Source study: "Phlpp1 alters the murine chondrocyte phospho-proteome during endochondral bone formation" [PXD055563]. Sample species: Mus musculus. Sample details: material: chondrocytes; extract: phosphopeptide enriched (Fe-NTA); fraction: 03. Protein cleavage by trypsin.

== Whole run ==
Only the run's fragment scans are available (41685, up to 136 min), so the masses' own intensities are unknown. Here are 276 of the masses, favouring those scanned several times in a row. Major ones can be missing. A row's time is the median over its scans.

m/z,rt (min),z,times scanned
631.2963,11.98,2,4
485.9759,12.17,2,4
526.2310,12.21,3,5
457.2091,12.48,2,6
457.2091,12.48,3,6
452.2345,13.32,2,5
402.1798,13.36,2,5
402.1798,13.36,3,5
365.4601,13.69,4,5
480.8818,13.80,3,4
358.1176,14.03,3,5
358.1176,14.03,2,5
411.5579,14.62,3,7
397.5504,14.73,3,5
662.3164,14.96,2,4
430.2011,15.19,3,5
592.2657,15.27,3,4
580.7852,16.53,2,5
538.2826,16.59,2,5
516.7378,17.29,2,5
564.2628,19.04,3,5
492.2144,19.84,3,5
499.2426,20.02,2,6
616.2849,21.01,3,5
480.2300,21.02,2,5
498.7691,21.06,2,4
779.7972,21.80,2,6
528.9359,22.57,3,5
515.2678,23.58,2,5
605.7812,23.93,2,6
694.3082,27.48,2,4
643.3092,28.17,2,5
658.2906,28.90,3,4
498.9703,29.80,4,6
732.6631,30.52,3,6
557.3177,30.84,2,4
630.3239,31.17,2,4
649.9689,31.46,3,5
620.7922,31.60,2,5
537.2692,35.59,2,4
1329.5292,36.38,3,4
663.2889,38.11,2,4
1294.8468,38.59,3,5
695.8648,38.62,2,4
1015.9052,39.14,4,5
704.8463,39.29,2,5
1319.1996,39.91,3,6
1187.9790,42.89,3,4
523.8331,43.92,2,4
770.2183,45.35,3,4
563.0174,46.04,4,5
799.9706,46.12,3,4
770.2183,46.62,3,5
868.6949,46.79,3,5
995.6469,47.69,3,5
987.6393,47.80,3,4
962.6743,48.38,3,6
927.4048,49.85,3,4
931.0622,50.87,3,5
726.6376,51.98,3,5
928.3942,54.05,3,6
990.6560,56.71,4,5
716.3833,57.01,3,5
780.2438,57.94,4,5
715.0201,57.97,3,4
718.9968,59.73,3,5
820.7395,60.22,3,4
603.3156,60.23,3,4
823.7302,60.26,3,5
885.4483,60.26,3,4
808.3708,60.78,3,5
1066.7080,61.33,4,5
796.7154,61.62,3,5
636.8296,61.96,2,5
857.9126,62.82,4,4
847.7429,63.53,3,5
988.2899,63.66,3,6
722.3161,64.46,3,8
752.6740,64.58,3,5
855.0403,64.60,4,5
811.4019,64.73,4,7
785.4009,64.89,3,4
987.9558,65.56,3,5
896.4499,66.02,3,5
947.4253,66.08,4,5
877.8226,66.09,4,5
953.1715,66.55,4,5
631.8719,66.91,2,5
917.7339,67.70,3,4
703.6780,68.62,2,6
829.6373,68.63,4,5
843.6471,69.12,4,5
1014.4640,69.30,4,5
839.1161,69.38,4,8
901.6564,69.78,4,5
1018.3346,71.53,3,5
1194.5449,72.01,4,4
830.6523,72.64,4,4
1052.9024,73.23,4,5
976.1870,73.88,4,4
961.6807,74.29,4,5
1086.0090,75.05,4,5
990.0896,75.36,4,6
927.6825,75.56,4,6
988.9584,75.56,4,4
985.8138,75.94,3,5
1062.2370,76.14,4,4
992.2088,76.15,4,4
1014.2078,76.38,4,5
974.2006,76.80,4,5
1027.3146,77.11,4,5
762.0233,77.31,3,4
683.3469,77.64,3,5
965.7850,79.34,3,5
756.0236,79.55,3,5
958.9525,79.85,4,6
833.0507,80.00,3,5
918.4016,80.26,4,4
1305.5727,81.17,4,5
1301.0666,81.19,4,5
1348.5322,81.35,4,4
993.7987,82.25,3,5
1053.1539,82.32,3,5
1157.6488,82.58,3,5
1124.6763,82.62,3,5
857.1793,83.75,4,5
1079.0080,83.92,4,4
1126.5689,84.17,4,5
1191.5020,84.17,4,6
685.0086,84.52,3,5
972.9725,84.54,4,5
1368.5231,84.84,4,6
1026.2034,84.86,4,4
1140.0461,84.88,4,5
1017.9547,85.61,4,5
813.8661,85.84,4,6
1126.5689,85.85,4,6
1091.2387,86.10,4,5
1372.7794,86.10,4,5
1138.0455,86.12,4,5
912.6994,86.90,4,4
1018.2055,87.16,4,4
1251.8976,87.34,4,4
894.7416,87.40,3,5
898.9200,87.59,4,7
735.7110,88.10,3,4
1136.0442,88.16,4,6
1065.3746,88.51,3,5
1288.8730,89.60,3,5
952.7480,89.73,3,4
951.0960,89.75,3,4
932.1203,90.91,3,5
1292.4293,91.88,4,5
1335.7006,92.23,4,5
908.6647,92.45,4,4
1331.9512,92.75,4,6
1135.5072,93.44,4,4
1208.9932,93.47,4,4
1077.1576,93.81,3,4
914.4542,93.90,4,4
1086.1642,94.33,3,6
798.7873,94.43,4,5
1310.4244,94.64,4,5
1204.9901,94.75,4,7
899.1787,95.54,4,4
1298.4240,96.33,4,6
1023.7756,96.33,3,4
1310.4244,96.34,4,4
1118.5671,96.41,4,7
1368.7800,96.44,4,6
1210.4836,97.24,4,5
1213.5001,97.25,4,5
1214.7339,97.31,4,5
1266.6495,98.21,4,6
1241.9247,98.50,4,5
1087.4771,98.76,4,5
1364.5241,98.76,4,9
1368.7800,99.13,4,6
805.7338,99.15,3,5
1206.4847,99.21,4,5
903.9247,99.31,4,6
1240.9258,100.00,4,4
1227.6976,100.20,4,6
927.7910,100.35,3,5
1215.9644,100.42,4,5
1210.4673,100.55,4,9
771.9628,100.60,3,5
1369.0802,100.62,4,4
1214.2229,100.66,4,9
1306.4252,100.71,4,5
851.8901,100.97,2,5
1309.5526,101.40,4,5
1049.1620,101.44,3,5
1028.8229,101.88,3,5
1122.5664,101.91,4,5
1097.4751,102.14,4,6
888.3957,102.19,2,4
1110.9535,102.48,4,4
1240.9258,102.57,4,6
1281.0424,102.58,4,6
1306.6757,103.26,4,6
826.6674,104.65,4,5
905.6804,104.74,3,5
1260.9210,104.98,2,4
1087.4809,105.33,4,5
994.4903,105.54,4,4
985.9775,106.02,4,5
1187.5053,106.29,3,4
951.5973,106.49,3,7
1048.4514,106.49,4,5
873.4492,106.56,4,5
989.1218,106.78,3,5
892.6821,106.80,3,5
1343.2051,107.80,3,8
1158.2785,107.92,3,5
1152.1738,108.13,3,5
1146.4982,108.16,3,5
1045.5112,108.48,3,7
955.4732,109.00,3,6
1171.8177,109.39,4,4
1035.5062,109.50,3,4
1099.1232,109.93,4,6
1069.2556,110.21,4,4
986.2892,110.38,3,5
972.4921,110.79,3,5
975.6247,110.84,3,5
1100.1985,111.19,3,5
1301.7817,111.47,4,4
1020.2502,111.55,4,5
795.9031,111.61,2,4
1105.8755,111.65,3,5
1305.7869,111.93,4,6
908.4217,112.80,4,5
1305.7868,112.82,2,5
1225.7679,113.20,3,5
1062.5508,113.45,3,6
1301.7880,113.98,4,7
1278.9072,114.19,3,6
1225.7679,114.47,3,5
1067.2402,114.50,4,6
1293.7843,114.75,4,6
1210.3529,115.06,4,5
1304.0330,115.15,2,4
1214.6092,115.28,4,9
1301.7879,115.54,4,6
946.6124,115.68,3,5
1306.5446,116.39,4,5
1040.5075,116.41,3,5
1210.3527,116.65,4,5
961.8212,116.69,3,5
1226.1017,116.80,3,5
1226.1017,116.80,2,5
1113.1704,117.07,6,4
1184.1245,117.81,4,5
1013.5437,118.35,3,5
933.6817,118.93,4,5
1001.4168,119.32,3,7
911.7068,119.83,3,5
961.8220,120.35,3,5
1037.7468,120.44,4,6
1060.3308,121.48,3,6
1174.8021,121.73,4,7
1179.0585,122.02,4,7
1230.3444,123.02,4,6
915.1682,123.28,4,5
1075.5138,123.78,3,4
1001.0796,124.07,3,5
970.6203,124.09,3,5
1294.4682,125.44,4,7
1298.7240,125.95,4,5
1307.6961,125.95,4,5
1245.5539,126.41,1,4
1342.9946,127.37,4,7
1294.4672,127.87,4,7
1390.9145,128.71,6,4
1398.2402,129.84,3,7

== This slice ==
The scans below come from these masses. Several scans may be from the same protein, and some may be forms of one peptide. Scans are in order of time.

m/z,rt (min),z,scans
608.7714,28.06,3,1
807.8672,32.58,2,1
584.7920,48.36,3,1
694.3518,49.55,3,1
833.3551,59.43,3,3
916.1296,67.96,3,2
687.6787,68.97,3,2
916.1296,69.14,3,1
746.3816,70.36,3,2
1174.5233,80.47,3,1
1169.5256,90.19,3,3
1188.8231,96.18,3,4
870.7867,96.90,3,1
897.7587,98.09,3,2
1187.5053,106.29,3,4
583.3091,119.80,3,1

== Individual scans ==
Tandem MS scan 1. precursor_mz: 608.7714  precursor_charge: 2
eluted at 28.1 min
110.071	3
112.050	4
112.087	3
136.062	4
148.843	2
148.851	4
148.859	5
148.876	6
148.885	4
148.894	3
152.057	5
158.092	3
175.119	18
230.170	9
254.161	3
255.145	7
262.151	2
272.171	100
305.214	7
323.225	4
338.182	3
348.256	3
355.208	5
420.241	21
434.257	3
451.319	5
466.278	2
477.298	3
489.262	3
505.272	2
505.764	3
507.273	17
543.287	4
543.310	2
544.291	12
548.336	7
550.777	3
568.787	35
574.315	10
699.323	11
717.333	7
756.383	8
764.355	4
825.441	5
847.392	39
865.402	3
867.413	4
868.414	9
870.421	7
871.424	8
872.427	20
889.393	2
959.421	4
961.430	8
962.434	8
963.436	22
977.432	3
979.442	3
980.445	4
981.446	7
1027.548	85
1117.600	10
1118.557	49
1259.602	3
Sequence: (+304.21)-DSPC(+57.02)T(+79.97)PR [99%]
Source protein: Regulatory-associated protein of mTOR (Rptor, Q8K4Q0)
Fragment matches: imm. R-NH3 at 112.087, y1-NH3 at 158.092, y1 at 175.119, y2-H2O at 254.161, y2-NH3 at 255.145, y2 at 272.171, tag ion at 305.214, y3-H3PO4 at 355.208, b1 at 420.241, b2-H2O at 489.262, b2 at 507.273, y6-H3PO4 at 699.323, b4 at 764.355, b5-H3PO4 at 847.392

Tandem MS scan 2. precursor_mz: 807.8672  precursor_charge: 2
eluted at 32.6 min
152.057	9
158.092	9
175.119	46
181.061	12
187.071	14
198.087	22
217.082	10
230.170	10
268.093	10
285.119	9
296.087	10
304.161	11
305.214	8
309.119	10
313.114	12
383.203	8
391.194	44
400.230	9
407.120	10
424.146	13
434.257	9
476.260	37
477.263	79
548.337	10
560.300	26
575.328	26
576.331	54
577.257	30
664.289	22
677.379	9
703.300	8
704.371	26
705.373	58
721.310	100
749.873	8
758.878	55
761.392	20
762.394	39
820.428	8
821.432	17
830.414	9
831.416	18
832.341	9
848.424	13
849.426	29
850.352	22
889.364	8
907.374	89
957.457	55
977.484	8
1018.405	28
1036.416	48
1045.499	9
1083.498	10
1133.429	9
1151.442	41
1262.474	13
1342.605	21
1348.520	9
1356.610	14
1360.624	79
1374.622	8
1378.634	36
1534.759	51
Sequence: (+304.21)-EGS(+79.97)PQTC(+57.02)APAGR [90%]
Source protein: Endoribonuclease ZC3H12A (Zc3h12a, Q5D1E7)
Fragment matches: y1-NH3 at 158.092, y1 at 175.119, tag ion at 305.214, y4-NH3 at 383.203, y4 at 400.230, b1 at 434.257, b3-H3PO4 at 560.300, prec-H3PO4 2+ at 758.878, y9 at 957.457, y11-H3PO4 at 1083.498

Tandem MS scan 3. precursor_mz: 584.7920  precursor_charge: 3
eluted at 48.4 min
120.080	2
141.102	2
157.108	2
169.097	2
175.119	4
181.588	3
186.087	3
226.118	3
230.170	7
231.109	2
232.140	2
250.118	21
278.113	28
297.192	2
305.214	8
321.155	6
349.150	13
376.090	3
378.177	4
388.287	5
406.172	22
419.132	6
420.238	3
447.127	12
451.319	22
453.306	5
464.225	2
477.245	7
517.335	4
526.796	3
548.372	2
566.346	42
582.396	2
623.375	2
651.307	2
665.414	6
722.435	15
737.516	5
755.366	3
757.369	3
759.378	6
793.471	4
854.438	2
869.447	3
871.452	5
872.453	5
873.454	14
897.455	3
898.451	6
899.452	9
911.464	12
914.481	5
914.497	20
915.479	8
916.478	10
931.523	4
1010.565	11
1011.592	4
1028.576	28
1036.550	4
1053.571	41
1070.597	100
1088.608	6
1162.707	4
Sequence: not identified

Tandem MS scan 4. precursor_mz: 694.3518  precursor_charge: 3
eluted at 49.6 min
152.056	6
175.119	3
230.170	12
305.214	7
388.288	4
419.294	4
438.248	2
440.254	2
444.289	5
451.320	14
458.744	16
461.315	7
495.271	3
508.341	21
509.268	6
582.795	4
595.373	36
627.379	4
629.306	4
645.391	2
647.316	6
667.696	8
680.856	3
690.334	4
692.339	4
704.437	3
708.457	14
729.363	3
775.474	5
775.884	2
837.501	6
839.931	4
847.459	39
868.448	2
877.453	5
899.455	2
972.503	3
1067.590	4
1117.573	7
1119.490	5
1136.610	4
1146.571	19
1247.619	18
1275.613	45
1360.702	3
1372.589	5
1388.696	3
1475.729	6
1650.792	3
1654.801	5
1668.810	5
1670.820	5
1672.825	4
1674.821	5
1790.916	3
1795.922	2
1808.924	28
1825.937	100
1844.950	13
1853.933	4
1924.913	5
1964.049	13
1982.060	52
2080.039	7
Sequence: (+304.21)-RPSSDS(+79.97)TEELSGK(+304.21) [98%]
Source protein: MICAL-like protein 2 (Micall2, Q3TN34)
Fragment matches: tag ion at 305.214, y1 at 451.320, b6-H3PO4 2+ at 458.744, b1 at 461.315, y2 at 508.341, b7-H3PO4 2+ at 509.268, y3 at 595.373, y4 at 708.457, y5 at 837.501, b5 at 847.459, y7 at 1067.590, y8-H3PO4 at 1136.610, b8-H3PO4 at 1146.571, b9-H3PO4 at 1275.613, b10-H3PO4 at 1388.696, b11-H3PO4 at 1475.729

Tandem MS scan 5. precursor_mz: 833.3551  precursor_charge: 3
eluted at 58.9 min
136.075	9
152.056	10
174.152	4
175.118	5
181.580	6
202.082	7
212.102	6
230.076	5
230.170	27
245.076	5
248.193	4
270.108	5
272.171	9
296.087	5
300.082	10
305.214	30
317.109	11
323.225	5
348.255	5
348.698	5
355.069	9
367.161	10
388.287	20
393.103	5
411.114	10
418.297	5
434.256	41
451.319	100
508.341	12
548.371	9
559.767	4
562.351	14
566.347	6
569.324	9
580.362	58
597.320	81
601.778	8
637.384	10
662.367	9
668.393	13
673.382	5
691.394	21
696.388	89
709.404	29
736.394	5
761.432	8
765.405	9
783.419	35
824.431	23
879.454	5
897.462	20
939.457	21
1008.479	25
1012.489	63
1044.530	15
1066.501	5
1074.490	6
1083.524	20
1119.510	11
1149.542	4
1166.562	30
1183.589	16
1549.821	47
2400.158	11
Sequence: (+304.21)-EYVSNDAT(+79.97)QS(+79.97)DDEEK(+304.21) [99%]
Source protein: WD repeat-containing protein 44 (Wdr44, Q6NVE8)
Fragment matches: imm. Y at 136.075, SN internal at 202.082, ND internal at 230.076, DE internal at 245.076, tag ion at 305.214, SND internal at 317.109, b1 at 434.256, y1 at 451.319, y2-H2O at 562.351, a2 at 569.324, y2 at 580.362, b2 at 597.320, a3 at 668.393, y3-H2O at 691.394, b3 at 696.388, y3 at 709.404, b4-H2O at 765.405, b4 at 783.419, y4 at 824.431, b5-H2O at 879.454, b5 at 897.462, y5 at 939.457, y6-H3PO4 at 1008.479, b6 at 1012.489, b7-NH3 at 1066.501, b7 at 1083.524, b8-H3PO4 at 1166.562

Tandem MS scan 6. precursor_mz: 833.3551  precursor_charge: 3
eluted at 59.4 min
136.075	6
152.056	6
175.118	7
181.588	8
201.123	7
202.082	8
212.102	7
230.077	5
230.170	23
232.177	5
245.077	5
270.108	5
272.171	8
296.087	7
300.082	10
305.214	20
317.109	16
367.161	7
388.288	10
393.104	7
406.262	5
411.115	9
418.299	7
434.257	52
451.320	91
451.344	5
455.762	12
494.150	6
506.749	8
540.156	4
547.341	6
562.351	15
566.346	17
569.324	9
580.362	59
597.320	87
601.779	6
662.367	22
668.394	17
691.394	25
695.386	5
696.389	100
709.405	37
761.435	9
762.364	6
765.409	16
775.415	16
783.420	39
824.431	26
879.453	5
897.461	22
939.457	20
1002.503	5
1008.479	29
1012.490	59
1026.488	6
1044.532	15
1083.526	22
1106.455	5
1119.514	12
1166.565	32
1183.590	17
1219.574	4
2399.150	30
Same precursor as scan 5. The peaks in common include that scan's b5, b6, b7, y1, y2, y3, y4 and y5.
Sequence: (+304.21)-EYVSNDAT(+79.97)QS(+79.97)DDEEK(+304.21) [99%]
Source protein: WD repeat-containing protein 44 (Wdr44, Q6NVE8)
Fragment matches: imm. Y at 136.075, SN internal at 202.082, ND internal at 230.077, DE internal at 245.077, tag ion at 305.214, SND internal at 317.109, a1 at 406.262, b1 at 434.257, y1 at 451.320, y2-H2O at 562.351, a2 at 569.324, y2 at 580.362, b2 at 597.320, a3 at 668.394, y3-H2O at 691.394, b3 at 696.389, y3 at 709.405, b4-H2O at 765.409, b4 at 783.420, y4 at 824.431, b5-H2O at 879.453, b5 at 897.461, y5 at 939.457, y6-H3PO4 at 1008.479, b6 at 1012.490, b7 at 1083.526, y6 at 1106.455, b8-H3PO4 at 1166.565

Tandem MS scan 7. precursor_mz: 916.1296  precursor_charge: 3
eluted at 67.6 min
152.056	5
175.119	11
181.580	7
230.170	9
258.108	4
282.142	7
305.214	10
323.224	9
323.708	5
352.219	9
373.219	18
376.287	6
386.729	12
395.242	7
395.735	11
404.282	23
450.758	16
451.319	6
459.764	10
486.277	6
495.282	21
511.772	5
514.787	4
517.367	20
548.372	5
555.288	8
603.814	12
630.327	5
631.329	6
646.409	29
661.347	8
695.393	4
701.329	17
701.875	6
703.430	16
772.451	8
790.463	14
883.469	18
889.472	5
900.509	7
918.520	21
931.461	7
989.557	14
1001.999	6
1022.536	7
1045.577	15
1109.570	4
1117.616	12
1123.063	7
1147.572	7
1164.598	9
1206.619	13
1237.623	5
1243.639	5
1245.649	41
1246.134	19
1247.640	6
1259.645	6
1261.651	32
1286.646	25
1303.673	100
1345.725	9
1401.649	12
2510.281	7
Sequence: (+304.21)-VLEGSQAGAEVPPSPETPRS(+79.97)PTR [95%]
Source protein: Rho GTPase-activating protein SYDE1 (Syde1, Q9DBZ9)
Fragment matches: y1 at 175.119, GAE internal at 258.108, PPS internal at 282.142, tag ion at 305.214, y3 at 373.219, a1 at 376.287, b1 at 404.282, y9-H3PO4 2+ at 511.772, b2 at 517.367, y10-H3PO4 2+ at 555.288, y11-H3PO4 2+ at 603.814, b3 at 646.409, y6-H3PO4 at 695.393, y12 2+ at 701.329, y13-H3PO4 2+ at 701.875, b4 at 703.430, b5-H2O at 772.451, b5 at 790.463, prec-H3PO4 3+ at 883.469, b6-H2O at 900.509, b6 at 918.520, b7 at 989.557, y20-H3PO4 2+ at 1001.999, y9-H3PO4 at 1022.536, y10-H3PO4 at 1109.570, b9 at 1117.616, y22-H3PO4 2+ at 1123.063, y11-H3PO4 at 1206.619, y12-H3PO4 at 1303.673, b11 at 1345.725, y12 at 1401.649

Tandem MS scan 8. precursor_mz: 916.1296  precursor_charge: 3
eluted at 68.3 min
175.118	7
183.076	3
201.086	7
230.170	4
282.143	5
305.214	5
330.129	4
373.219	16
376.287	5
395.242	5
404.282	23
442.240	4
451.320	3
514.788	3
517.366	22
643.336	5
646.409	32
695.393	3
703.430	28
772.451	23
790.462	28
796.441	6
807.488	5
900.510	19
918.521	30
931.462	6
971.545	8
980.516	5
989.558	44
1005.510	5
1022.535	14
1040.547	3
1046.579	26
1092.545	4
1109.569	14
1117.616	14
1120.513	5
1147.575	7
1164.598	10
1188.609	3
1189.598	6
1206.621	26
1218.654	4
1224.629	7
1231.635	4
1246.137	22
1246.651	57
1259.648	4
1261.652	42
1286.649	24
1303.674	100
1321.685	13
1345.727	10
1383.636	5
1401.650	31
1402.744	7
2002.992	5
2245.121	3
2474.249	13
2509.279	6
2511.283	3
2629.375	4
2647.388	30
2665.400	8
Same precursor as scan 7. Recurring here: that scan's b5, b6, b7, b9, b11, y1, y3 and y12.
Sequence: (+304.21)-VLEGSQAGAEVPPSPETPRS(+79.97)PTR [95%]
Source protein: Rho GTPase-activating protein SYDE1 (Syde1, Q9DBZ9)
Fragment matches: y1 at 175.118, AE-H2O internal at 183.076, AE internal at 201.086, PPS internal at 282.143, tag ion at 305.214, y3 at 373.219, a1 at 376.287, b1 at 404.282, y4-H3PO4 at 442.240, b2 at 517.366, b3 at 646.409, y6-H3PO4 at 695.393, b4 at 703.430, b5-H2O at 772.451, b5 at 790.462, y7-H3PO4 at 796.441, b6-H2O at 900.510, b6 at 918.521, b7-H2O at 971.545, b7 at 989.558, y9-H3PO4 at 1022.535, b8 at 1046.579, y10-H3PO4 at 1109.569, b9 at 1117.616, y9 at 1120.513, y11-H3PO4 at 1206.621, b10 at 1246.651, y12-H3PO4 at 1303.674, b11 at 1345.727, y12-H2O at 1383.636, y12 at 1401.650, y13-H3PO4 at 1402.744, y20-H3PO4 at 2002.992, y22-H3PO4 at 2245.121

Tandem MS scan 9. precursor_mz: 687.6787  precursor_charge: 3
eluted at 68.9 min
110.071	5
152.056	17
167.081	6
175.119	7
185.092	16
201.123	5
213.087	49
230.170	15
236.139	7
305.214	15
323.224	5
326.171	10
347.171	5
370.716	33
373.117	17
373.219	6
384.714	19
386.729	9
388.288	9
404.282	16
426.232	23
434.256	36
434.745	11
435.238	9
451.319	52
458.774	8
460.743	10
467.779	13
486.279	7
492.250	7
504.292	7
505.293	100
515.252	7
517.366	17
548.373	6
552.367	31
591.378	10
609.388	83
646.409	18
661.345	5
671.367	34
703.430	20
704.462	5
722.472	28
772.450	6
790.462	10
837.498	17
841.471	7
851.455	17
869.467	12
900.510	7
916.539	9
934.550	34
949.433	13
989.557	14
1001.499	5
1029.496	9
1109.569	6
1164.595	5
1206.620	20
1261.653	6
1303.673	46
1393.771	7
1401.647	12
Sequence: (+304.21)-EAPS(+79.97)PTC(+57.02)PDLGTK(+304.21) [99%]
Source protein: E3 SUMO-protein ligase CBX4 (Cbx4, O55187)
Fragment matches: PD-CO internal at 185.092, PD internal at 213.087, tag ion at 305.214, PDL internal at 326.171, C(+57.02)PD internal at 373.117, b1 at 434.256, y1 at 451.319, y6-H2O 2+ at 458.774, y6 2+ at 467.779, b2 at 505.293, y2 at 552.367, y3-H2O at 591.378, y3 at 609.388, b4-H3PO4 at 671.367, y4-H2O at 704.462, y4 at 722.472, y5 at 837.498, b6-H3PO4 at 869.467, y6-H2O at 916.539, y6 at 934.550, b6-H2O at 949.433, b7-H3PO4 at 1029.496

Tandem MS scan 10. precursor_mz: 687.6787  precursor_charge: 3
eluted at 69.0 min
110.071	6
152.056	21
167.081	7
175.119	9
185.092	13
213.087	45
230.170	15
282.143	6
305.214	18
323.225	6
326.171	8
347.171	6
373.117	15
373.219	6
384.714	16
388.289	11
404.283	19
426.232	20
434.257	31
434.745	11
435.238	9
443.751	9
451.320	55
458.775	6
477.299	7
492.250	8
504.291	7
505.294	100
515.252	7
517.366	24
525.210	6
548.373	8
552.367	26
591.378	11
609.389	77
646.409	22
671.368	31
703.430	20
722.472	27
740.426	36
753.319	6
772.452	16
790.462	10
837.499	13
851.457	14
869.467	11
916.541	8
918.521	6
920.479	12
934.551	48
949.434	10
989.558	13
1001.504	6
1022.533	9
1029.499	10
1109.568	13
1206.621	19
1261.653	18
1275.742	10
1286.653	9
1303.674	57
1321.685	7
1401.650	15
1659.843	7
Same precursor as scan 9 and at about the same time. Recurring here: that scan's b1, b2, y1, y2, y3, y4, y5 and y6.
Sequence: (+304.21)-EAPS(+79.97)PTC(+57.02)PDLGTK(+304.21) [99%]
Source protein: E3 SUMO-protein ligase CBX4 (Cbx4, O55187)
Fragment matches: PD-CO internal at 185.092, PD internal at 213.087, tag ion at 305.214, PDL internal at 326.171, C(+57.02)PD internal at 373.117, b1 at 434.257, y1 at 451.320, y6-H2O 2+ at 458.775, a2 at 477.299, b2 at 505.294, y2 at 552.367, y3-H2O at 591.378, y3 at 609.389, b4-H3PO4 at 671.368, y4 at 722.472, y5 at 837.499, b6-H3PO4 at 869.467, y6-H2O at 916.541, y6 at 934.551, b6-H2O at 949.434, b7-H3PO4 at 1029.499

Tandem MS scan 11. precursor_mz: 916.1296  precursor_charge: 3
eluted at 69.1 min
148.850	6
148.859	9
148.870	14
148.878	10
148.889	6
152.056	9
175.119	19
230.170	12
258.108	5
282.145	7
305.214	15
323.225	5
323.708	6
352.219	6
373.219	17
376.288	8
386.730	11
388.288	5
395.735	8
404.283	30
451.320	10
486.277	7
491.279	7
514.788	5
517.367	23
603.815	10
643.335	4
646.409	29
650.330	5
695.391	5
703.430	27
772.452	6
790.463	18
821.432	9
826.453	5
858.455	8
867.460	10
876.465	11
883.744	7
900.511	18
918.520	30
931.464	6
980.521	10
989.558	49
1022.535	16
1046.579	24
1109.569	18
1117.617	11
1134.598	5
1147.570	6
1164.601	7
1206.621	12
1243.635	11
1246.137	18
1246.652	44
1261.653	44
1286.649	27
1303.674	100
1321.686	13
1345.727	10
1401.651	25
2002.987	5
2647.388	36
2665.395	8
Same precursor as scan 7, but 2 min later. Recurring here: scan 7's b5, b6, b7, b9, b11, y1, y3 and y12.
Sequence: (+304.21)-VLEGSQAGAEVPPSPETPRS(+79.97)PTR [90%]
Source protein: Rho GTPase-activating protein SYDE1 (Syde1, Q9DBZ9)
Fragment matches: y1 at 175.119, GAE internal at 258.108, PPS internal at 282.145, tag ion at 305.214, y3 at 373.219, a1 at 376.288, b1 at 404.283, b2 at 517.367, y11-H3PO4 2+ at 603.815, b3 at 646.409, y6-H3PO4 at 695.391, b4 at 703.430, b5-H2O at 772.452, b5 at 790.463, b6-H2O at 900.511, b6 at 918.520, b7 at 989.558, y9-H3PO4 at 1022.535, b8 at 1046.579, y10-H3PO4 at 1109.569, b9 at 1117.617, y11-H3PO4 at 1206.621, b10 at 1246.652, y12-H3PO4 at 1303.674, b11 at 1345.727, y12 at 1401.651, y20-H3PO4 at 2002.987

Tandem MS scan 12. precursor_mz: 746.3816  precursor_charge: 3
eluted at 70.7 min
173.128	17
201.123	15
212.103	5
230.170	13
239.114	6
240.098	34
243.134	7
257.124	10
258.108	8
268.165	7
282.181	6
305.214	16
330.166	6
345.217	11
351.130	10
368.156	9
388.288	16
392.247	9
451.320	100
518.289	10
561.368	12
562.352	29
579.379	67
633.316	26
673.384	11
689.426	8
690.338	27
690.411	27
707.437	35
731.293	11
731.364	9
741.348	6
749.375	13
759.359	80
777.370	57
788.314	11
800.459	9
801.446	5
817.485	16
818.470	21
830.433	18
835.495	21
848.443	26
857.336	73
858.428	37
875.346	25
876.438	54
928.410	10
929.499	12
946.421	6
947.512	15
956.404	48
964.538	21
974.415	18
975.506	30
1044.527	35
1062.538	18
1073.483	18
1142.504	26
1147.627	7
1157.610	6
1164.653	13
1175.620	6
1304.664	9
Sequence: (+304.21)-SGSN(+0.98)GS(+79.97)VVSLEQQQK(+304.21) [90%]
Source protein: Kinesin-like protein KIF7 (Kif7, B7ZNG0)
Fragment matches: SL-CO internal at 173.128, SL internal at 201.123, EQ-H2O internal at 240.098, LE internal at 243.134, QQ internal at 257.124, EQ internal at 258.108, tag ion at 305.214, SLE internal at 330.166, b1 at 392.247, y1 at 451.320, b3-H2O at 518.289, y2-H2O at 561.368, y2-NH3 at 562.352, y2 at 579.379, b4-H2O at 633.316, y9-NH3 2+ at 673.384, y3-H2O at 689.426, b5-H2O at 690.338, y3-NH3 at 690.411, y3 at 707.437, b6-H3PO4 at 777.370, y4-H2O at 817.485, y4-NH3 at 818.470, y4 at 835.495, b6-H2O at 857.336, b6 at 875.346, b7-H3PO4 at 876.438, a7 at 946.421, y5-NH3 at 947.512, b7-H2O at 956.404, y5 at 964.538, b7 at 974.415, b8-H3PO4 at 975.506, b9-H3PO4 at 1062.538, b8 at 1073.483, b9-H2O at 1142.504, y7-NH3 at 1147.627, y7 at 1164.653, b10-H3PO4 at 1175.620, b11-H3PO4 at 1304.664

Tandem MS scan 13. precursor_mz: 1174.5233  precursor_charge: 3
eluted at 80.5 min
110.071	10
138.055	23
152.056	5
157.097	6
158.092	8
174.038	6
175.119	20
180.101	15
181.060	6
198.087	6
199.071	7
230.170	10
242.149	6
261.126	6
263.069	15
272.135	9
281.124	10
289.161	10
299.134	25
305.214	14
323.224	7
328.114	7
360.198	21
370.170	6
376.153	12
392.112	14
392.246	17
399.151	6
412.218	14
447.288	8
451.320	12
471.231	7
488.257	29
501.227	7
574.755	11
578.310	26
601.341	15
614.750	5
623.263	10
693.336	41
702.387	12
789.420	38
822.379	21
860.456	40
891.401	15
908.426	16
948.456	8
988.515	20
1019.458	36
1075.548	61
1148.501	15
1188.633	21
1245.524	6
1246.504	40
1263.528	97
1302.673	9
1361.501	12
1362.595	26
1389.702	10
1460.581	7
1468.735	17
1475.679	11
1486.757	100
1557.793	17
Sequence: (+304.21)-SGEDES(+79.97)QEDVLM(+15.99)DEAPSNLSQASTLQANR [99%]
Source protein: E3 ubiquitin-protein ligase HUWE1 (Huwe1, Q7TMY8)
Fragment matches: y1-NH3 at 158.092, y1 at 175.119, LQ internal at 242.149, LM(+15.99) internal at 261.126, M(+15.99)D internal at 263.069, y2-NH3 at 272.135, PSN-H2O internal at 281.124, y2 at 289.161, PSN internal at 299.134, tag ion at 305.214, y3 at 360.198, APSN internal at 370.170, LM(+15.99)D internal at 376.153, M(+15.99)DE internal at 392.112, b1 at 392.246, PSNL internal at 412.218, y4-NH3 at 471.231, y4 at 488.257, b3 at 578.310, y5 at 601.341, b4 at 693.336, y6 at 702.387, y7 at 789.420, b5 at 822.379, y8 at 860.456, b6-H3PO4 at 891.401, y9 at 988.515, b7-H3PO4 at 1019.458, y10 at 1075.548, b8-H3PO4 at 1148.501, y11 at 1188.633, b9-H3PO4 at 1263.528, y12 at 1302.673, b9 at 1361.501, b10-H3PO4 at 1362.595, y13 at 1389.702, b10 at 1460.581, y14-H2O at 1468.735, b11-H3PO4 at 1475.679, y14 at 1486.757, y15 at 1557.793

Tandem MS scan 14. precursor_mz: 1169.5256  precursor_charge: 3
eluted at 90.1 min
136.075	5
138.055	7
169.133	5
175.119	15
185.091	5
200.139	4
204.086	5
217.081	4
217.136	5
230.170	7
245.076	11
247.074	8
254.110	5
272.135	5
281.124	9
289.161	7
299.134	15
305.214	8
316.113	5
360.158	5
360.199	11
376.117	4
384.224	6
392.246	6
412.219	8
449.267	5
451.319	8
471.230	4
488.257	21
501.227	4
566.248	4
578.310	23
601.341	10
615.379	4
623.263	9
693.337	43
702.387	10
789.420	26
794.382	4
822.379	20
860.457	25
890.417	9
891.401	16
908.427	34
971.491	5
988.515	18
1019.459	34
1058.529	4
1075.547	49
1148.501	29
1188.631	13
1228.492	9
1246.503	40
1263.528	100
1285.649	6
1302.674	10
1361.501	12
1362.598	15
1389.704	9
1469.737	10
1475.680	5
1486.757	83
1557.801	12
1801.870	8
Sequence: (+304.21)-SGEDES(+79.97)QEDVLMDEAPSNLSQASTLQANR isolated at M+1 [99%]
Source protein: E3 ubiquitin-protein ligase HUWE1 (Huwe1, Q7TMY8)
Fragment matches: y1 at 175.119, PS internal at 185.091, ED-CO internal at 217.081, ED internal at 245.076, MD internal at 247.074, y2-NH3 at 272.135, PSN-H2O internal at 281.124, y2 at 289.161, PSN internal at 299.134, tag ion at 305.214, DEA internal at 316.113, LMD internal at 360.158, y3 at 360.199, MDE internal at 376.117, b1 at 392.246, PSNL internal at 412.219, b2 at 449.267, y4-NH3 at 471.230, y4 at 488.257, b3 at 578.310, y5 at 601.341, b4 at 693.337, y6 at 702.387, y7 at 789.420, a5 at 794.382, b5 at 822.379, y8 at 860.457, b6-H3PO4 at 891.401, y9-NH3 at 971.491, y9 at 988.515, b7-H3PO4 at 1019.459, y10-NH3 at 1058.529, y10 at 1075.547, b8-H3PO4 at 1148.501, y11 at 1188.631, b9-H3PO4 at 1263.528, y12-NH3 at 1285.649, y12 at 1302.674, b9 at 1361.501, b10-H3PO4 at 1362.598, y13 at 1389.704, y14-NH3 at 1469.737, b11-H3PO4 at 1475.680, y14 at 1486.757, y15 at 1557.801, y17 at 1801.870

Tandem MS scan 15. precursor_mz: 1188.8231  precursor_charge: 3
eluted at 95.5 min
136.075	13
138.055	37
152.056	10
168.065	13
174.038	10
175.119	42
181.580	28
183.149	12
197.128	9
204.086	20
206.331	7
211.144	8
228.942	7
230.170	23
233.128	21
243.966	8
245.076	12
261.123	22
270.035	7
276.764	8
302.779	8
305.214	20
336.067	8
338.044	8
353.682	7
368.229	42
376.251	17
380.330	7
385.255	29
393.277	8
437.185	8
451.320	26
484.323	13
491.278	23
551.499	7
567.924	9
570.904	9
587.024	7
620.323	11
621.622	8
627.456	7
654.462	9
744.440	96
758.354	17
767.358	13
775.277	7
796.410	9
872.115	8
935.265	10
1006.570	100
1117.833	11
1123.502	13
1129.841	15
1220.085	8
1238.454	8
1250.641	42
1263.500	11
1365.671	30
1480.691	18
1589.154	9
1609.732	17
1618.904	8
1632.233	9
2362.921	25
Sequence: (+304.21)-ADEAT(+79.97)AGGS(+79.97)RSEDEDEDDEDYVPYVPLR [40%] or (+304.21)-ADEAT(+79.97)AGGSRS(+79.97)EDEDEDDEDYVPYVPLR [40%] or (+304.21)-ADEATAGGS(+79.97)RS(+79.97)EDEDEDDEDYVPYVPLR [5%]
Source protein: Probable ATP-dependent RNA helicase DDX41 (Ddx41, Q91VN6)
Fragment matches under the best match: imm. Y at 136.075, y1 at 175.119, PL-CO internal at 183.149, VP internal at 197.128, PL internal at 211.144, PY-CO internal at 233.128, DE internal at 245.076, PY internal at 261.123, tag ion at 305.214, y3-NH3 at 368.229, b1 at 376.251, y3 at 385.255, y4 at 484.323, b2 at 491.278, b3 at 620.323, y6 at 744.440, y8 at 1006.570, y10 at 1250.641, y11 at 1365.671, y12 at 1480.691, y13 at 1609.732

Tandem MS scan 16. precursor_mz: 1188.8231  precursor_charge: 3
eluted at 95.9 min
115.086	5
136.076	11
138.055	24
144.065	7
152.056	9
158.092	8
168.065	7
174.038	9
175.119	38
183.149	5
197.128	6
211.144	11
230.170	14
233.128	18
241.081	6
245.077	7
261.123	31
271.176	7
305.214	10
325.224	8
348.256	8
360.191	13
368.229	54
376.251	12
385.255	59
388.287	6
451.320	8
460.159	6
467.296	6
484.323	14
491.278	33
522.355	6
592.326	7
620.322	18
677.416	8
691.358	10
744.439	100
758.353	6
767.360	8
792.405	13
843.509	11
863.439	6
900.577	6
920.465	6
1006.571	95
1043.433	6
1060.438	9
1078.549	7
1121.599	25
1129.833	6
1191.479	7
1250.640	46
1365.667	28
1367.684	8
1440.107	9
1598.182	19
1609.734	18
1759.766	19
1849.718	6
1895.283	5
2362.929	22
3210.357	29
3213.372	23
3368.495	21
Sequence: (+304.21)-ADEATAGGS(+79.97)RS(+79.97)EDEDEDDEDYVPYVPLR [99%]
Source protein: Probable ATP-dependent RNA helicase DDX41 (Ddx41, Q91VN6)
Fragment matches: imm. Y at 136.076, y1-NH3 at 158.092, y1 at 175.119, PL-CO internal at 183.149, VP internal at 197.128, PL internal at 211.144, PY-CO internal at 233.128, DE internal at 245.077, PY internal at 261.123, y2-NH3 at 271.176, tag ion at 305.214, a1 at 348.256, YVP internal at 360.191, y3-NH3 at 368.229, b1 at 376.251, y3 at 385.255, y4-NH3 at 467.296, y4 at 484.323, b2 at 491.278, a3 at 592.326, b3 at 620.322, b4 at 691.358, y6 at 744.439, b5 at 792.405, y7 at 843.509, b6 at 863.439, b7 at 920.465, y8 at 1006.571, y9 at 1121.599, y10 at 1250.640, y11 at 1365.667, y13 at 1609.734

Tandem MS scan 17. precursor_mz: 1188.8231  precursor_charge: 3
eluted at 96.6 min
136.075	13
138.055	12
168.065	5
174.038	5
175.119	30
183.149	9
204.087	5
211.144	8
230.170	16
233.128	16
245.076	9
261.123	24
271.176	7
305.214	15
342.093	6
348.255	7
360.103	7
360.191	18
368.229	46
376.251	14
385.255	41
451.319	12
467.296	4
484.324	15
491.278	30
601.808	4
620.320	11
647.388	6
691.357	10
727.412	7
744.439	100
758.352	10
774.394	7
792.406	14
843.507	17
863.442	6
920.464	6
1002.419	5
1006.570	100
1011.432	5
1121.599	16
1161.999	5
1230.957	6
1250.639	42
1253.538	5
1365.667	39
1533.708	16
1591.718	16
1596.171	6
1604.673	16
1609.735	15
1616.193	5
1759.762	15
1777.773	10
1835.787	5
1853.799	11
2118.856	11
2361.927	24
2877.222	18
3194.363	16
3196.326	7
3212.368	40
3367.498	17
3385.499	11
Same precursor as scan 16. The peaks in common include scan 16's y4, y6, y7, y8, y9, y10, y11 and y13.
Sequence: (+304.21)-ADEATAGGS(+79.97)RS(+79.97)EDEDEDDEDYVPYVPLR [99%]
Source protein: Probable ATP-dependent RNA helicase DDX41 (Ddx41, Q91VN6)
Fragment matches: imm. Y at 136.075, y1 at 175.119, PL-CO internal at 183.149, PL internal at 211.144, PY-CO internal at 233.128, DE internal at 245.076, PY internal at 261.123, y2-NH3 at 271.176, tag ion at 305.214, DED-H2O internal at 342.093, a1 at 348.255, DED internal at 360.103, YVP internal at 360.191, y3-NH3 at 368.229, b1 at 376.251, y3 at 385.255, y4-NH3 at 467.296, y4 at 484.324, b2 at 491.278, b10-H3PO4 2+ at 601.808, b3 at 620.320, y5 at 647.388, b4 at 691.357, y6-NH3 at 727.412, y6 at 744.439, b5-H2O at 774.394, b5 at 792.406, y7 at 843.507, b6 at 863.442, b7 at 920.464, y8 at 1006.570, y9 at 1121.599, y19-H3PO4 2+ at 1161.999, b20-H3PO4 2+ at 1230.957, y10 at 1250.639, y11 at 1365.667, y13-H2O at 1591.718, y13 at 1609.735, y15-H2O at 1835.787, y15 at 1853.799

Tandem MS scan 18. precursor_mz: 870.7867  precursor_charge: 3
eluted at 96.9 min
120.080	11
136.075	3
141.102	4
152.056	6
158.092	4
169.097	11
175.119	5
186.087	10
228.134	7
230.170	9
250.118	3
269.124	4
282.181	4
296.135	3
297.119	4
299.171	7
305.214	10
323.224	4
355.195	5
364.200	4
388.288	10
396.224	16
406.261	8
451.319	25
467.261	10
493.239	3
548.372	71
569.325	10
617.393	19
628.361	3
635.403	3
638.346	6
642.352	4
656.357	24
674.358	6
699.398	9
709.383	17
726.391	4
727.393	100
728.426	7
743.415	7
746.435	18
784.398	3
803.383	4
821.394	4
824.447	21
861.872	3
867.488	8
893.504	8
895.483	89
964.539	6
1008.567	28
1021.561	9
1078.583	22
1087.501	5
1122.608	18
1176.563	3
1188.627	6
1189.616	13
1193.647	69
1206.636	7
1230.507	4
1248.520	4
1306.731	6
Sequence: (+304.21)-TYSAPAINAIQGGAFES(+79.97)PK(+304.21) [99%]
Source protein: MKIAA0704 protein (mKIAA0704, Q6A012)
Fragment matches: imm. F at 120.080, imm. Y at 136.075, AP-CO internal at 141.102, NA-CO internal at 158.092, AP internal at 169.097, NA internal at 186.087, IN internal at 228.134, PAI internal at 282.181, AIN internal at 299.171, tag ion at 305.214, PAIN internal at 396.224, b1 at 406.261, y1 at 451.319, PAINA internal at 467.261, y2 at 548.372, b2 at 569.325, y3-H3PO4 at 617.393, a3 at 628.361, b3-H2O at 638.346, b3 at 656.357, a4 at 699.398, b4-H2O at 709.383, b4 at 727.393, y4-H3PO4 at 746.435, b5 at 824.447, a6 at 867.488, y5-H3PO4 at 893.504, b6 at 895.483, y6-H3PO4 at 964.539, b7 at 1008.567, y7-H3PO4 at 1021.561, y8-H3PO4 at 1078.583, b8 at 1122.608, y8 at 1176.563, b9 at 1193.647, y9-H3PO4 at 1206.636, b10 at 1306.731

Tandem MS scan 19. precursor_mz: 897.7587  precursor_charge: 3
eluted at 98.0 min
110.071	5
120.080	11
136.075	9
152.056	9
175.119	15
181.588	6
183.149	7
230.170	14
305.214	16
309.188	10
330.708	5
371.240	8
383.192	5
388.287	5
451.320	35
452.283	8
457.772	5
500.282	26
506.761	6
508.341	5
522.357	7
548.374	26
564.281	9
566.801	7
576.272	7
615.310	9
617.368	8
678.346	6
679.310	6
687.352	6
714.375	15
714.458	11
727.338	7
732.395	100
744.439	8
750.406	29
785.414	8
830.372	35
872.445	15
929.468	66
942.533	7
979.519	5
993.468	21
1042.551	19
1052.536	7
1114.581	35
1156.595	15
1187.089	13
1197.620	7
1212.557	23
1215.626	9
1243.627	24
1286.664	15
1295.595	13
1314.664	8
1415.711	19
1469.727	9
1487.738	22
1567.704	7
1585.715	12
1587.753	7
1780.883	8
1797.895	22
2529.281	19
Sequence: (+304.21)-RSS(+79.97)DPLGDTASNLGSAVDELM(+15.99)R [50%] or (+304.21)-RS(+79.97)SDPLGDTASNLGSAVDELM(+15.99)R [50%]
Source protein: E3 ubiquitin-protein ligase HUWE1 (Huwe1, Q7TMY8)
Fragment matches under the best match: y1 at 175.119, tag ion at 305.214, b3-H3PO4 2+ at 309.188, y3-CH4SO at 371.240, DPLG internal at 383.192, b7-H3PO4 2+ at 500.282, y4 at 564.281, y5-CH4SO at 615.310, b3-H3PO4 at 617.368, y5 at 679.310, a3 at 687.352, y6-CH4SO at 714.375, b11-H2O 2+ at 727.338, b4-H3PO4 at 732.395, y7-CH4SO at 785.414, b4 at 830.372, y8-CH4SO at 872.445, y9-CH4SO at 929.468, b6-H3PO4 at 942.533, y9 at 993.468, y10-CH4SO at 1042.551, b8-H3PO4 at 1114.581, y11-CH4SO at 1156.595, b8 at 1212.557, b9-H3PO4 at 1215.626, y12-CH4SO at 1243.627, b10-H3PO4 at 1286.664, b9-H2O at 1295.595, y13-CH4SO at 1314.664, y14-CH4SO at 1415.711, b12-H3PO4 at 1487.738, b12-H2O at 1567.704, b12 at 1585.715, y16-CH4SO at 1587.753, y18-CH4SO at 1797.895

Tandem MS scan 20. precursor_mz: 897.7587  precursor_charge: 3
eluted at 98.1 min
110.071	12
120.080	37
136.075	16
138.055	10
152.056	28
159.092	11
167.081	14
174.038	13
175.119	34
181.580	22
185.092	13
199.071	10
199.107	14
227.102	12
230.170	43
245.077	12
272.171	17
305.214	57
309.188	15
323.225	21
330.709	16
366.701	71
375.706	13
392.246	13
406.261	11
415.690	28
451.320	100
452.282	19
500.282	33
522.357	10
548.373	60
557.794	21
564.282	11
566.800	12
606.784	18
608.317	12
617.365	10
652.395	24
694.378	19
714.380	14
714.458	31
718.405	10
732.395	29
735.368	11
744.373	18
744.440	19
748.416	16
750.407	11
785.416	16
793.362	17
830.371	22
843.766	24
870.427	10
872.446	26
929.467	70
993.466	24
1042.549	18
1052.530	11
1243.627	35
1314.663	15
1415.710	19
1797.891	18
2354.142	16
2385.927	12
Sequence: (+304.21)-RSS(+79.97)DPLGDTASNLGSAVDELM(+15.99)R [45%] or (+304.21)-RS(+79.97)SDPLGDTASNLGSAVDELM(+15.99)R [40%]
Source protein: E3 ubiquitin-protein ligase HUWE1 (Huwe1, Q7TMY8)
Fragment matches under the best match: y1 at 175.119, tag ion at 305.214, b3-H3PO4 2+ at 309.188, b4-H3PO4 2+ at 366.701, b4 2+ at 415.690, b7-H3PO4 2+ at 500.282, b8-H3PO4 2+ at 557.794, y4 at 564.282, b8 2+ at 606.784, b9-H3PO4 2+ at 608.317, b3-H3PO4 at 617.365, y6-CH4SO at 714.380, b4-H3PO4 at 732.395, b12-H3PO4 2+ at 744.373, y7-CH4SO at 785.416, b12 2+ at 793.362, b4 at 830.371, y8-CH4SO at 872.446, y9-CH4SO at 929.467, y9 at 993.466, y10-CH4SO at 1042.549, y12-CH4SO at 1243.627, y13-CH4SO at 1314.663, y14-CH4SO at 1415.710, y18-CH4SO at 1797.891

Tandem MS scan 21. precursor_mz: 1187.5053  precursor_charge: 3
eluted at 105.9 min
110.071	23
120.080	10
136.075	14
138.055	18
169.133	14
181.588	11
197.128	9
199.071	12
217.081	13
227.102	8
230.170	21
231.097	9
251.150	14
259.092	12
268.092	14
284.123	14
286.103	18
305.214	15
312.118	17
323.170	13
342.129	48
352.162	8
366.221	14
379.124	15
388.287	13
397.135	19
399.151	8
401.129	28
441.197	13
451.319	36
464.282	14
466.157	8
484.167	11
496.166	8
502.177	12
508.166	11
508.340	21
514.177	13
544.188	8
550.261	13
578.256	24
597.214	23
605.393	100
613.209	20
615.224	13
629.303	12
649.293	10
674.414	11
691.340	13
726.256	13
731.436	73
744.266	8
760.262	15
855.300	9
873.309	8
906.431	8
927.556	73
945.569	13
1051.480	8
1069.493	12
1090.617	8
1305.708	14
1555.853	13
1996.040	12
Sequence: (+42.01)-AS(+79.97)ESDTEEFYDAPEDVHLGTGYPVGS(+79.97)PGK(+304.21) [50%] or (+42.01)-ASES(+79.97)DTEEFYDAPEDVHLGTGYPVGS(+79.97)PGK(+304.21) [40%] or (+42.01)-ASESDT(+79.97)EEFYDAPEDVHLGTGYPVGS(+79.97)PGK(+304.21) [5%]
Source protein: WD repeat-containing protein 44 (Wdr44, Q6NVE8)
Fragment matches under the best match: imm. H at 110.071, imm. F at 120.080, imm. Y at 136.075, PV-CO internal at 169.133, PV internal at 197.128, ES-H2O internal at 199.071, ES internal at 217.081, PE internal at 227.102, TE internal at 231.097, HL internal at 251.150, EE internal at 259.092, DAP internal at 284.123, tag ion at 305.214, b3-H3PO4 at 312.118, PED internal at 342.129, DVH internal at 352.162, y5-H3PO4 2+ at 366.221, b4-H3PO4 at 399.151, PEDV internal at 441.197, y1 at 451.319, y7-H3PO4 2+ at 464.282, y2 at 508.340, b5-H3PO4 at 514.177, PEDVH internal at 578.256, y3 at 605.393, b6-H3PO4 at 615.224, y4-H3PO4 at 674.414, PEDVHL internal at 691.340, y5-H3PO4 at 731.436, b7-H3PO4 at 744.266, b8-H3PO4 at 873.309, y7-H3PO4 at 927.556, y8-H3PO4 at 1090.617, y11-H3PO4 at 1305.708, y13-H3PO4 at 1555.853, y17-H3PO4 at 1996.040

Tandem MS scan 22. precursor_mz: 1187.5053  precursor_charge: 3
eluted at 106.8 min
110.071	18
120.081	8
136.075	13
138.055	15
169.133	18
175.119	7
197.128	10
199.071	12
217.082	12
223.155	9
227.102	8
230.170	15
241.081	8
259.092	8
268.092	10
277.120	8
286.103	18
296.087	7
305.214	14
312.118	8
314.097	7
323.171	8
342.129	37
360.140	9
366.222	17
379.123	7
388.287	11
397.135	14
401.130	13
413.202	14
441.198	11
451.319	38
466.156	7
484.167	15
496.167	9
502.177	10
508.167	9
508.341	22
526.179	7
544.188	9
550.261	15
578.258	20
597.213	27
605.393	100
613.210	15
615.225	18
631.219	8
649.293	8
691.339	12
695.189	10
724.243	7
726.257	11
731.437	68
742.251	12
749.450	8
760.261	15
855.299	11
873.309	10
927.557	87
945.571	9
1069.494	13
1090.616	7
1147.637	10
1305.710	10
Sequence: (+42.01)-ASES(+79.97)DTEEFYDAPEDVHLGTGYPVGS(+79.97)PGK(+304.21) [40%] or (+42.01)-AS(+79.97)ESDTEEFYDAPEDVHLGTGYPVGS(+79.97)PGK(+304.21) [40%] or (+42.01)-ASESDT(+79.97)EEFYDAPEDVHLGTGYPVGS(+79.97)PGK(+304.21) [10%]
Source protein: WD repeat-containing protein 44 (Wdr44, Q6NVE8)
Fragment matches under the best match: imm. H at 110.071, imm. F at 120.081, imm. Y at 136.075, PV-CO internal at 169.133, PV internal at 197.128, SE-H2O internal at 199.071, SE internal at 217.082, PE internal at 227.102, EE-H2O internal at 241.081, EE internal at 259.092, EF internal at 277.120, tag ion at 305.214, b3-H2O at 312.118, PED internal at 342.129, TEE internal at 360.140, y5-H3PO4 2+ at 366.222, PEDV internal at 441.198, y1 at 451.319, y2 at 508.341, PEDVH internal at 578.258, y3 at 605.393, b6-H3PO4 at 615.225, PEDVHL internal at 691.339, b6-H2O at 695.189, y5-H3PO4 at 731.437, b8-H3PO4 at 873.309, y7-H3PO4 at 927.557, y8-H3PO4 at 1090.616, y9-H3PO4 at 1147.637, y11-H3PO4 at 1305.710

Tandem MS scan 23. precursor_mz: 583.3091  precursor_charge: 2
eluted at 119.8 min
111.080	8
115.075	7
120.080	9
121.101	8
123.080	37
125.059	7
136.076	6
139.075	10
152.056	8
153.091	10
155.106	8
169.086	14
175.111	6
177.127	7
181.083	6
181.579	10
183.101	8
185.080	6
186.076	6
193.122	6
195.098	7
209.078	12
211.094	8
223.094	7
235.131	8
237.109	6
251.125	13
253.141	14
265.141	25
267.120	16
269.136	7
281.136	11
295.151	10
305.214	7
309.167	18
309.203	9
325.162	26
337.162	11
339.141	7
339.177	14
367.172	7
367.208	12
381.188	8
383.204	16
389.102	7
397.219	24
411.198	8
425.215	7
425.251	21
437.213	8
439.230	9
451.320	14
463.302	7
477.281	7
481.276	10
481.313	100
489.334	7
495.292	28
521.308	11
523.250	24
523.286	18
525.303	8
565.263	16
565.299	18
Sequence: not identified

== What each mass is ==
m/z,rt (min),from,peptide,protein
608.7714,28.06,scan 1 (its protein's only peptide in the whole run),(+304.21)-DSPC(+57.02)T(+79.97)PR,Rptor (rests on one peptide)
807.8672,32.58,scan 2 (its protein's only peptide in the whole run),(+304.21)-EGS(+79.97)PQTC(+57.02)APAGR,Zc3h12a (rests on one peptide)
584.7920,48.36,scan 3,unlabelled,-
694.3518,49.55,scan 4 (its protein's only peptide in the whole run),(+304.21)-RPSSDS(+79.97)TEELSGK(+304.21),Micall2 (rests on one peptide)
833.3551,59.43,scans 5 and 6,(+304.21)-EYVSNDAT(+79.97)QS(+79.97)DDEEK(+304.21),Wdr44
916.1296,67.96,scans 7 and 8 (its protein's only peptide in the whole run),(+304.21)-VLEGSQAGAEVPPSPETPRS(+79.97)PTR,Syde1 (rests on one peptide)
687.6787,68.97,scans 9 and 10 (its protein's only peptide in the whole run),(+304.21)-EAPS(+79.97)PTC(+57.02)PDLGTK(+304.21),Cbx4 (rests on one peptide)
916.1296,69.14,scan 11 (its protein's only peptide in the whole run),(+304.21)-VLEGSQAGAEVPPSPETPRS(+79.97)PTR,Syde1 (rests on one peptide)
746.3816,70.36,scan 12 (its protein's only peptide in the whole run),(+304.21)-SGSN(+0.98)GS(+79.97)VVSLEQQQK(+304.21),Kif7 (rests on one peptide)
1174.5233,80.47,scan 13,(+304.21)-SGEDES(+79.97)QEDVLM(+15.99)DEAPSNLSQASTLQANR,Huwe1
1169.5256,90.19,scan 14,(+304.21)-SGEDES(+79.97)QEDVLMDEAPSNLSQASTLQANR isolated at M+1,Huwe1
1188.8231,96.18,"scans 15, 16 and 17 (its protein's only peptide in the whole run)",(+304.21)-ADEATAGGS(+79.97)RS(+79.97)EDEDEDDEDYVPYVPLR,Ddx41 (rests on one peptide)
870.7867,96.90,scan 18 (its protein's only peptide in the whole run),(+304.21)-TYSAPAINAIQGGAFES(+79.97)PK(+304.21),MKIAA0704 protein (Q6A012) (rests on one peptide)
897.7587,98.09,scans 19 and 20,(+304.21)-RSS(+79.97)DPLGDTASNLGSAVDELM(+15.99)R (site uncertain),Huwe1
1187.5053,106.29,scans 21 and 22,(+42.01)-AS(+79.97)ESDTEEFYDAPEDVHLGTGYPVGS(+79.97)PGK(+304.21) (site uncertain),Wdr44
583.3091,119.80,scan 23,unlabelled,-

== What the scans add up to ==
- Scans 5, 6, 21 and 22: 2 peptides of WD repeat-containing protein 44 (Wdr44, Q6NVE8). These scans cover residues 2-30 and 396-410 of its 915 residues.
- Scans 13, 14, 19 and 20: 2 peptides of E3 ubiquitin-protein ligase HUWE1 (Huwe1, Q7TMY8). These scans cover residues 647-668 and 2372-2400 of its 4377 residues.